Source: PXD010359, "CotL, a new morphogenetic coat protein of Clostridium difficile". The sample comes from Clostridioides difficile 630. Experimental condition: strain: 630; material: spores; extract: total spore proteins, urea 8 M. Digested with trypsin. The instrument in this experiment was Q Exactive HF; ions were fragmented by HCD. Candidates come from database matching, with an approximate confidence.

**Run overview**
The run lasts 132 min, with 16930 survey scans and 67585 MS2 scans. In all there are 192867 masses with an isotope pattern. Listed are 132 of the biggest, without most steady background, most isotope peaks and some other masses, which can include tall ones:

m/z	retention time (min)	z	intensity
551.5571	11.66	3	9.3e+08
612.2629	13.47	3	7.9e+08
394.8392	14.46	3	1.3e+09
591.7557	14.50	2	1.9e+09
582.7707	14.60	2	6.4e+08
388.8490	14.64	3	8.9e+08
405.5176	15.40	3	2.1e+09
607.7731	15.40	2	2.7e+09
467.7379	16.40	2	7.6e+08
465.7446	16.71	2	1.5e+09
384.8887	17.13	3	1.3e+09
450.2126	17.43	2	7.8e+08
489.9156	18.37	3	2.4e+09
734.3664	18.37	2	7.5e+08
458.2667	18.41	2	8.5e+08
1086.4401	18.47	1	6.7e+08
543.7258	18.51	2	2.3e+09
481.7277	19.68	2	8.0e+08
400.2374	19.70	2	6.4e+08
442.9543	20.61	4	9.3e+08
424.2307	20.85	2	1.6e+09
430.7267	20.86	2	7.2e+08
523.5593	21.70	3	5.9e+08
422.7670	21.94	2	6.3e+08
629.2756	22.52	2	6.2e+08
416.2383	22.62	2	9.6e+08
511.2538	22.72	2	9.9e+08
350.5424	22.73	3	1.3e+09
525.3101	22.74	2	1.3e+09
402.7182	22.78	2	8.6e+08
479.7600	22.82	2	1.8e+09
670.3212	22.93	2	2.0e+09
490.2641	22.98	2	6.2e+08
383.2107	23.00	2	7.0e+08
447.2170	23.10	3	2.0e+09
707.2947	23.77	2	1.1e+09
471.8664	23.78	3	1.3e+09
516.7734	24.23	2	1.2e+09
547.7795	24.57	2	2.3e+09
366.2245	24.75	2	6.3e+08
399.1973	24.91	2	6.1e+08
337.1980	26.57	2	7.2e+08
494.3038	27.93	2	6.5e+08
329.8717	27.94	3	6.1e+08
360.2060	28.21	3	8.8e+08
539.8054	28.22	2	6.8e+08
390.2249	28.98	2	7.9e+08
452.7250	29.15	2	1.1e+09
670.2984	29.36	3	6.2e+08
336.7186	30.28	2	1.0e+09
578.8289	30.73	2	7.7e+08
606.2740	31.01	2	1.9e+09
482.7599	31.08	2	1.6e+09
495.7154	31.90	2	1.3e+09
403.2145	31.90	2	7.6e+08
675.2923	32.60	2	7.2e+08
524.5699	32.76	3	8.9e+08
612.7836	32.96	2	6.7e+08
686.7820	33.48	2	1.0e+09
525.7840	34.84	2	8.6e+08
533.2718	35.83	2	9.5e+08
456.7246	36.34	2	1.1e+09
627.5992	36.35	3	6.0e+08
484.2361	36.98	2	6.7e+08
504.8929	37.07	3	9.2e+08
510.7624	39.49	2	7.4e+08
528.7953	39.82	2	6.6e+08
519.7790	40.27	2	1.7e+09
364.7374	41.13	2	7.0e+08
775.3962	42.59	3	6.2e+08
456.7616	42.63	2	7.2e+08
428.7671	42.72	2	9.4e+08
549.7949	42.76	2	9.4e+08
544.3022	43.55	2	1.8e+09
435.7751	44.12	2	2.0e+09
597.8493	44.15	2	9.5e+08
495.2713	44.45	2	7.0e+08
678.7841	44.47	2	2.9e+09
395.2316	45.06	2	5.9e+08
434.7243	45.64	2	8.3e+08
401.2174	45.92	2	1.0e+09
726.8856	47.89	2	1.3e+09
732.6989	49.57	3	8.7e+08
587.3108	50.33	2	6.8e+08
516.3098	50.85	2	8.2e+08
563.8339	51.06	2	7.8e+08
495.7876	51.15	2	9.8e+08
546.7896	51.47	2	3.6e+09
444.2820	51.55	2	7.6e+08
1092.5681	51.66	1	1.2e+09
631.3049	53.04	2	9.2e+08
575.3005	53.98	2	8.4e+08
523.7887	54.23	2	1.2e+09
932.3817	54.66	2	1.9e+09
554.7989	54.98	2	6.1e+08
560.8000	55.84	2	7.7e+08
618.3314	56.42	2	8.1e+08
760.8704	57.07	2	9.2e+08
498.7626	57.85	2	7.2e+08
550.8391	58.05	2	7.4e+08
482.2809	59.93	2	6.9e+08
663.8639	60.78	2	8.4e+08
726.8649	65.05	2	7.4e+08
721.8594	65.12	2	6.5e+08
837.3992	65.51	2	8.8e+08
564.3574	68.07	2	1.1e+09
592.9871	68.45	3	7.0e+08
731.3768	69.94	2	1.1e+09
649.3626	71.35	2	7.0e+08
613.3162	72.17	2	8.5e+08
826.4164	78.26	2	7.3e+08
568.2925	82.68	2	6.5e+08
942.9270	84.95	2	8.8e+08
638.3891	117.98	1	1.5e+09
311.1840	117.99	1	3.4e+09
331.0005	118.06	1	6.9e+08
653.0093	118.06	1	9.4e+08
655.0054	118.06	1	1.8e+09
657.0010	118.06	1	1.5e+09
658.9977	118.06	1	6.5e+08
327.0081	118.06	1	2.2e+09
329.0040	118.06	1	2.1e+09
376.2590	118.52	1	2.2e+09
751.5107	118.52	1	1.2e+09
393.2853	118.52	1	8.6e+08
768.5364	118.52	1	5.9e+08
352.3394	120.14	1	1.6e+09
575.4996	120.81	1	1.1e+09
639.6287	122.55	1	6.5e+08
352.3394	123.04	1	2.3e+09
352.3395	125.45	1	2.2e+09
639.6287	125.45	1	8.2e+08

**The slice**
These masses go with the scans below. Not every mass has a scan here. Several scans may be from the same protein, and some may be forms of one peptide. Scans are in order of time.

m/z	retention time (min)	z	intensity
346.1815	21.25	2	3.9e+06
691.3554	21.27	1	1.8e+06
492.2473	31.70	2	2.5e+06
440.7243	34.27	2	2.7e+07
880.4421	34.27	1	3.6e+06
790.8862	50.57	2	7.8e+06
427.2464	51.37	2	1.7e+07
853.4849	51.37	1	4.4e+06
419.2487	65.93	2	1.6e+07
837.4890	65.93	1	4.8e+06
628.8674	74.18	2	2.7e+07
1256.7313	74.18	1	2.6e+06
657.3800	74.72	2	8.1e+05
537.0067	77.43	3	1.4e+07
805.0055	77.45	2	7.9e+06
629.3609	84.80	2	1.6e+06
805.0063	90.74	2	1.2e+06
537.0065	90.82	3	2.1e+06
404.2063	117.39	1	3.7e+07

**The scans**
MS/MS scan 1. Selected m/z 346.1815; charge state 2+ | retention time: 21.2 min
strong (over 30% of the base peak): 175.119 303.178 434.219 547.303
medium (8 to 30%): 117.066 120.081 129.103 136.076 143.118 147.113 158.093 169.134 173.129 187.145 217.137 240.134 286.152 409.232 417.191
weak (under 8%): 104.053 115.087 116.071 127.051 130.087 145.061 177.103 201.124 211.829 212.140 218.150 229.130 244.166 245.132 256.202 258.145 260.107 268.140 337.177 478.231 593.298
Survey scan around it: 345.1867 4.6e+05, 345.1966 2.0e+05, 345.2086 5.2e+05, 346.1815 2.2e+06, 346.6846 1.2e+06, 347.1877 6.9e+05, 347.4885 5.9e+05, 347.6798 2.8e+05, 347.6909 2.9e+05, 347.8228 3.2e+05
Peptide matches:
  GSLMGAR, fairly high, 95%
Source protein: Phosphatase (CD630_25610, Q182P9)
Peak annotations: 104.053 [imm M]; 117.066 [a2]; 127.051 [b2-H2O]; 145.061 [b2]; 158.093 [y1-NH3]; 173.129 [SL-CO internal]; 175.119 [y1]; 201.124 [SL internal]; 217.137 [LM-CO internal]; 229.130 [y2-NH3]; 240.134 [b3-H2O]; 245.132 [LM internal]; 258.145 [b3]; 260.107 [MGA internal]; 286.152 [y3-NH3]; 303.178 [y3]; 337.177 [p-H2O 2+]; 417.191 [y4-NH3]; 434.219 [y4]; 547.303 [y5]

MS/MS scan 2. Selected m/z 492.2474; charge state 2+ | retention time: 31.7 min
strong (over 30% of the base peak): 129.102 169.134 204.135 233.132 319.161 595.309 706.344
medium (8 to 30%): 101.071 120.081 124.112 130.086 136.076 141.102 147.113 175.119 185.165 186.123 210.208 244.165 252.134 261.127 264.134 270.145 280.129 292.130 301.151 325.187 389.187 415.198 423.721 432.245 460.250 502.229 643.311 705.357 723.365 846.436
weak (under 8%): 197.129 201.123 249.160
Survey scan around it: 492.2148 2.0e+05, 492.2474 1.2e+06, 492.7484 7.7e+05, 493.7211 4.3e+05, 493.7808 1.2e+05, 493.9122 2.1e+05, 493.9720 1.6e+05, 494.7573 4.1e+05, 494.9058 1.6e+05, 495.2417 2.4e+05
Peptide matches:
  M[Oxidation]IQYIDGK, high, 99%
Source protein: Phosphatase (CD630_25610, Q182P9)
Peak annotations: 101.071 [imm Q]; 129.102 [y1-H2O]; 130.086 [y1-NH3]; 136.076 [imm Y]; 147.113 [y1]; 186.123 [y2-H2O]; 197.129 [b2-CH4SO]; 204.135 [y2]; 233.132 [a2]; 261.127 [b2]; 264.134 [QY-CO internal]; 292.130 [QY internal]; 301.151 [y3-H2O]; 319.161 [y3]; 325.187 [b3-CH4SO]; 389.187 [b3]; 432.245 [y4]; 460.250 [p-CH4SO 2+]; 595.309 [y5]; 705.357 [y6-H2O]; 706.344 [y6-NH3]; 723.365 [y6]

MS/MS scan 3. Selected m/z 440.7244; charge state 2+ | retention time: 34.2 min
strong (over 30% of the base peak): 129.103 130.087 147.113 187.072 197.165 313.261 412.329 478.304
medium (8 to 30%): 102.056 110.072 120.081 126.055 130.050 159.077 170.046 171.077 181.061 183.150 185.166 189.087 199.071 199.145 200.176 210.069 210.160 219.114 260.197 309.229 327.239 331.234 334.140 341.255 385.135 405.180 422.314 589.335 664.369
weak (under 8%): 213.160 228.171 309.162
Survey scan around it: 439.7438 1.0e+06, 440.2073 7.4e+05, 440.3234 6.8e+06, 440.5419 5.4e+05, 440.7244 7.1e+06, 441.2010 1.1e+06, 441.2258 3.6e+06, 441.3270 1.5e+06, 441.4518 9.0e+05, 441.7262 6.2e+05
Peptide matches:
  ESGEFAIK, high, 99%
Source protein: Phosphatase (CD630_25610, Q182P9)
Peak annotations: 102.056 [a1]; 120.081 [imm F]; 129.103 [y1-H2O]; 130.087 [y1-NH3]; 147.113 [y1]; 189.087 [a2]; 199.071 [b2-H2O]; 260.197 [y2]; 331.234 [y3]; 334.140 [GEF internal]; 385.135 [b4-H2O]; 405.180 [GEFA internal]; 478.304 [y4]; 589.335 [y5-H2O]; 664.369 [y6]

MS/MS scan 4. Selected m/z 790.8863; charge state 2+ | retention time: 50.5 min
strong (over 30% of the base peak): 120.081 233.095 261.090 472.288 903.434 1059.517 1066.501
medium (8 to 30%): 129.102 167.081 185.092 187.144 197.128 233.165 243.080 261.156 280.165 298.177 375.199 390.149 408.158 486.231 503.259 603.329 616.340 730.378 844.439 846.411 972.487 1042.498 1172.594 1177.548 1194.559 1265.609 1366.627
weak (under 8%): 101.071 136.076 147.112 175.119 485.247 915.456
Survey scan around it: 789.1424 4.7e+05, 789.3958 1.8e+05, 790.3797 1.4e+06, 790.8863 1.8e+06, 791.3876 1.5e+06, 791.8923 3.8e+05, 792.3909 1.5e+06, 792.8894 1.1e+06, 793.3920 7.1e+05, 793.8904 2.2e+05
Peptide matches:
  EMFISGANNLQNNK at M+1, fairly high, 90%
Source protein: Phosphatase (CD630_25610, Q182P9)
Peak annotations: 101.071 [imm Q]; 120.081 [imm F]; 129.102 [y1-H2O]; 147.112 [y1]; 233.095 [a2]; 243.080 [b2-H2O]; 261.090 [b2]; 261.156 [y2]; 375.199 [y3]; 390.149 [b3-H2O]; 408.158 [b3]; 485.247 [y4-H2O]; 486.231 [y4-NH3]; 503.259 [y4]; 616.340 [y5]; 730.378 [y6]; 844.439 [y7]; 915.456 [y8]; 972.487 [y9]; 1042.498 [y10-NH3]; 1059.517 [y10]; 1172.594 [y11]

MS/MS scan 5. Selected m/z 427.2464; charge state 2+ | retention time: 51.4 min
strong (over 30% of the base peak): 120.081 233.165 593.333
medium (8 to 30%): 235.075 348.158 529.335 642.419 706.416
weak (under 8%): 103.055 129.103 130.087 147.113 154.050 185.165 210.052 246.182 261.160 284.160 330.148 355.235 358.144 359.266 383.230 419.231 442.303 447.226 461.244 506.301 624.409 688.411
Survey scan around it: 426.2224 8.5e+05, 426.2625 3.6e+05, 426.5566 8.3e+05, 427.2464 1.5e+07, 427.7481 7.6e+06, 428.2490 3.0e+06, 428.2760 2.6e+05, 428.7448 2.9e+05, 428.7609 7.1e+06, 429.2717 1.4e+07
Peptide matches:
  FLSM[Oxidation]LVK, high, 99%
Source protein: Phosphatase (CD630_25610, Q182P9)
Peak annotations: 120.081 [imm F]; 129.103 [y1-H2O]; 130.087 [y1-NH3]; 147.113 [y1]; 233.165 [a2]; 235.075 [SM[Oxidation] internal]; 246.182 [y2]; 261.160 [b2]; 330.148 [LSM[Oxidation]-H2O internal]; 348.158 [LSM[Oxidation] internal]; 359.266 [y3]; 442.303 [y4-CH4SO]; 447.226 [SM[Oxidation]LV internal]; 461.244 [LSM[Oxidation]L internal]; 506.301 [y4]; 529.335 [y5-CH4SO]; 593.333 [y5]; 642.419 [y6-CH4SO]; 688.411 [y6-H2O]; 706.416 [y6]

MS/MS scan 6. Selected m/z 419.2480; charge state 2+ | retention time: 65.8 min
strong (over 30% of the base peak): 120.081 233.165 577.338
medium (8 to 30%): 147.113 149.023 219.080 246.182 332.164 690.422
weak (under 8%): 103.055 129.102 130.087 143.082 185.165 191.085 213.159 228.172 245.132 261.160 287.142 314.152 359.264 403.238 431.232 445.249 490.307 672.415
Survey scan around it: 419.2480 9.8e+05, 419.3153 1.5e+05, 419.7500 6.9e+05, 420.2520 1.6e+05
Against scan 5, this peptide measures about 16.00 Da lighter. The peaks in common include that scan's b2, y1, y2 and y3. Moved by the same mass: scan 5's y4 to 490.307, y5 to 577.338, y6 to 690.422.
Peptide matches:
  FLSMLVK, high, 99%
Source protein: Phosphatase (CD630_25610, Q182P9)
Peak annotations: 120.081 [imm F]; 129.102 [y1-H2O]; 130.087 [y1-NH3]; 147.113 [y1]; 185.165 [LV-CO internal]; 191.085 [SM-CO internal]; 213.159 [LV internal]; 219.080 [SM internal]; 228.172 [y2-H2O]; 233.165 [a2]; 245.132 [ML internal]; 246.182 [y2]; 261.160 [b2]; 314.152 [LSM-H2O internal]; 332.164 [LSM internal]; 359.264 [y3]; 431.232 [SMLV internal]; 445.249 [LSML internal]; 490.307 [y4]; 577.338 [y5]; 672.415 [y6-H2O]; 690.422 [y6]

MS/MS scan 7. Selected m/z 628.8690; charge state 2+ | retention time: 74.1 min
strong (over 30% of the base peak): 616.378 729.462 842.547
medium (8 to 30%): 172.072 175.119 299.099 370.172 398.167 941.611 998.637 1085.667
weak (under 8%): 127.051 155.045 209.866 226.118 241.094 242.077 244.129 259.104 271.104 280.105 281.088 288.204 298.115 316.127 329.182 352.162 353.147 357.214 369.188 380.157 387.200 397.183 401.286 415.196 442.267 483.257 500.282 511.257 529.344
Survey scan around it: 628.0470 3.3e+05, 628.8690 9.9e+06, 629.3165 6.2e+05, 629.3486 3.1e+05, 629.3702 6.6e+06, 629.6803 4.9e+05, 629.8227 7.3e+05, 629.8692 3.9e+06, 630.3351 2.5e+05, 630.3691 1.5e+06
Peptide matches:
  GNSGVILSQIIR, high, 99%
Source protein: Phosphatase (CD630_25610, Q182P9)
Peak annotations: 155.045 [b2-NH3]; 172.072 [b2]; 175.119 [y1]; 226.118 [SGV-H2O internal]; 241.094 [b3-H2O]; 242.077 [b3-NH3]; 244.129 [SGV internal]; 259.104 [b3]; 288.204 [y2]; 298.115 [b4-H2O]; 299.099 [b4-NH3]; 316.127 [b4]; 329.182 [LSQ internal]; 357.214 [SGVI internal]; 387.200 [a5]; 397.183 [b5-H2O]; 398.167 [b5-NH3]; 401.286 [y3]; 415.196 [b5]; 442.267 [ILSQ internal]; 529.344 [y4]; 616.378 [y5]; 729.462 [y6]; 842.547 [y7]; 941.611 [y8]; 998.637 [y9]; 1085.667 [y10]

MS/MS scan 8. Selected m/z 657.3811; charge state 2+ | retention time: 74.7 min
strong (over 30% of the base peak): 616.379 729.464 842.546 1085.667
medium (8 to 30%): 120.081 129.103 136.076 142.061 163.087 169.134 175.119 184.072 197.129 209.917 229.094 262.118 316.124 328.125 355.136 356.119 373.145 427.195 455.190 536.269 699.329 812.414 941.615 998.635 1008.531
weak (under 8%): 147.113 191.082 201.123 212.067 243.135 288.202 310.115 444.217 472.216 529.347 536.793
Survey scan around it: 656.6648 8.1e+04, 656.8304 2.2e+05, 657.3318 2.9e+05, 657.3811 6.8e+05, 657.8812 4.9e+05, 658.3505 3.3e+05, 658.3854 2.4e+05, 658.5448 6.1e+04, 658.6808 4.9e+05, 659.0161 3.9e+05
Relative to scan 7, this peptide measures about 57.02 Da heavier. The peaks in common include that scan's y2, y4, y5, y6, y7, y8, y9 and y10. Moved by the same mass: scan 7's b2 to 229.094, b3 to 316.124, b4 to 373.145, b5 to 472.216.
Peptide matches:
  [Carbamidomethyl]-GNSGVILSQIIR, low, 60%
Source protein: Phosphatase (CD630_25610, Q182P9), if the peptide is right
Peak annotations: 175.119 [y1]; 201.123 [LS internal]; 212.067 [b2-NH3]; 229.094 [b2]; 288.202 [y2]; 316.124 [b3]; 355.136 [b4-H2O]; 356.119 [b4-NH3]; 373.145 [b4]; 444.217 [a5]; 455.190 [b5-NH3]; 472.216 [b5]; 529.347 [y4]; 616.379 [y5]; 729.464 [y6]; 842.546 [y7]; 941.615 [y8]; 998.635 [y9]; 1008.531 [b10-H2O]; 1085.667 [y10]

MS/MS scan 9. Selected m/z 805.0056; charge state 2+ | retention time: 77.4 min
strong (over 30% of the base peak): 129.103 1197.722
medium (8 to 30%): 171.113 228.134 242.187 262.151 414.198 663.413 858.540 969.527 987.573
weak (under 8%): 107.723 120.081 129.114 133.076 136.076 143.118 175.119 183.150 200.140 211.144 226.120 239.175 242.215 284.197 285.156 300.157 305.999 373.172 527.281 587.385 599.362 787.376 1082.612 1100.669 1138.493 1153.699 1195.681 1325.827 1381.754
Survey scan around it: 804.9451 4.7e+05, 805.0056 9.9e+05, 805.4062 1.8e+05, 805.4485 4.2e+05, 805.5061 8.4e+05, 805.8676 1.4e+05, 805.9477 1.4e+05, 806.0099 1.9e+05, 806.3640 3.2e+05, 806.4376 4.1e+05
Peptide matches:
  AVIKPIEGTILTVVR, high, 99%
Source protein: Phosphatase (CD630_25610, Q182P9)
Peak annotations: 129.114 [imm R]; 143.118 [a2]; 171.113 [b2]; 175.119 [y1]; 183.150 [PI-CO internal]; 211.144 [PI internal]; 242.187 [IK internal]; 284.197 [b3]; 300.157 [IEG internal]; 587.385 [y5]; 599.362 [y11 2+]; 663.413 [y12 2+]; 858.540 [y8]; 1100.669 [y10]; 1197.722 [y11]; 1325.827 [y12]

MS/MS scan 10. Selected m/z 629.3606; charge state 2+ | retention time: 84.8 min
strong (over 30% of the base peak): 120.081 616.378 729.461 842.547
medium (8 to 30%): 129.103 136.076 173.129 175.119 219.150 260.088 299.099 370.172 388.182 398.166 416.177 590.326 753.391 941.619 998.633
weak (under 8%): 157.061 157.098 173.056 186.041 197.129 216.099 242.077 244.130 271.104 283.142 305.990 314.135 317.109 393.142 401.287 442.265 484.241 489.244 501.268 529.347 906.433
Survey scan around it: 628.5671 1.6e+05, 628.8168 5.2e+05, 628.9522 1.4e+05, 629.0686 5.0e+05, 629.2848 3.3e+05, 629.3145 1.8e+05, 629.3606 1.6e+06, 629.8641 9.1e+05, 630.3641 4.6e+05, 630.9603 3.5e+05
Relative to scan 7, the neutral mass is about 0.98 Da heavier. Shared peaks include scan 7's y1, y3, y4, y5, y6, y7, y8 and y9. Shifted by that mass: that scan's b2 to 173.056, b3 to 260.088, b4 to 317.109, b5 to 416.177.
Peptide matches:
  GN[Deamidated]SGVILSQIIR, high, 98%
Source protein: Phosphatase (CD630_25610, Q182P9)
Peak annotations: 129.103 [GV-CO internal]; 157.098 [GV internal]; 173.056 [b2]; 175.119 [y1]; 216.099 [SQ internal]; 242.077 [b3-H2O]; 244.130 [SGV internal]; 260.088 [b3]; 299.099 [b4-H2O]; 317.109 [b4]; 388.182 [a5]; 398.166 [b5-H2O]; 401.287 [y3]; 416.177 [b5]; 442.265 [ILSQ internal]; 529.347 [y4]; 616.378 [y5]; 729.461 [y6]; 842.547 [y7]; 941.619 [y8]; 998.633 [y9]

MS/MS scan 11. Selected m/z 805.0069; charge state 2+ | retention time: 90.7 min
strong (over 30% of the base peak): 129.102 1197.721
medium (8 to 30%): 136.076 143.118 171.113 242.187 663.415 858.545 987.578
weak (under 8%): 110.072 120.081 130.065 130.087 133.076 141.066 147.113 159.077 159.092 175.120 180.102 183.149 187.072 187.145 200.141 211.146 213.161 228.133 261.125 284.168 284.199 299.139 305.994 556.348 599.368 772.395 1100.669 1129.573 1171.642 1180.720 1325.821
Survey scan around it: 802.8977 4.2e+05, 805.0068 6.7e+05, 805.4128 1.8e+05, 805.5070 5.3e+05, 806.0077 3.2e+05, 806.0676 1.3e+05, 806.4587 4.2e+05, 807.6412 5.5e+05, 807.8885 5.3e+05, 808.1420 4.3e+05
The same precursor as scan 9, but 13 min later. Shared peaks include scan 9's b3, y1, y8, y10, y11, y11 2+, y12 and y12 2+.
Peptide matches:
  AVIKPIEGTILTVVR, high, 99%
Source protein: Phosphatase (CD630_25610, Q182P9)
Peak annotations: 141.066 [GT-H2O internal]; 143.118 [a2]; 159.077 [GT internal]; 171.113 [b2]; 175.120 [y1]; 183.149 [PI-CO internal]; 187.072 [EG internal]; 211.146 [PI internal]; 213.161 [VI internal]; 242.187 [IK internal]; 284.199 [b3]; 599.368 [y11 2+]; 663.415 [y12 2+]; 858.545 [y8]; 987.578 [y9]; 1100.669 [y10]; 1197.721 [y11]; 1325.821 [y12]

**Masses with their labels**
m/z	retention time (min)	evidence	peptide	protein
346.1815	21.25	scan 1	GSLMGAR	Phosphatase (Q182P9)
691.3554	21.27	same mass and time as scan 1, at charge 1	GSLMGAR	Phosphatase (Q182P9)
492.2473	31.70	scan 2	M[Oxidation]IQYIDGK	Phosphatase (Q182P9)
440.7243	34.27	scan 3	ESGEFAIK	Phosphatase (Q182P9)
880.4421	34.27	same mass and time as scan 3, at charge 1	ESGEFAIK	Phosphatase (Q182P9)
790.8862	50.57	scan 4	EMFISGANNLQNNK at M+1	Phosphatase (Q182P9)
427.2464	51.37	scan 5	FLSM[Oxidation]LVK	Phosphatase (Q182P9)
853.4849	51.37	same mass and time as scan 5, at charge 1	FLSM[Oxidation]LVK	Phosphatase (Q182P9)
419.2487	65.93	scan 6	FLSMLVK	Phosphatase (Q182P9)
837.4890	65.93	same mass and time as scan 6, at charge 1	FLSMLVK	Phosphatase (Q182P9)
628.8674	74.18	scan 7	GNSGVILSQIIR	Phosphatase (Q182P9)
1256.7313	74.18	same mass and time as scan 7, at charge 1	GNSGVILSQIIR	Phosphatase (Q182P9)
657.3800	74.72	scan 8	[Carbamidomethyl]-GNSGVILSQIIR (uncertain)	Phosphatase (Q182P9), if the peptide is right
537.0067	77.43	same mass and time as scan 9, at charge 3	AVIKPIEGTILTVVR	Phosphatase (Q182P9)
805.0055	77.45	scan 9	AVIKPIEGTILTVVR	Phosphatase (Q182P9)
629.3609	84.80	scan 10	GN[Deamidated]SGVILSQIIR	Phosphatase (Q182P9)
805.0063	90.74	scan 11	AVIKPIEGTILTVVR	Phosphatase (Q182P9)
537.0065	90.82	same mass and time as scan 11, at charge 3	AVIKPIEGTILTVVR	Phosphatase (Q182P9)
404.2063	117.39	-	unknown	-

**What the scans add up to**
- Scans 1, 2, 3, 4, 5, 6, 7, 9, 10 and 11: 7 peptides of Phosphatase (CD630_25610, Q182P9). These scans cover residues 1-8, 12-25, 74-92, 123-145 and 156-162 of its 547 residues. Scan 8 may belong here too.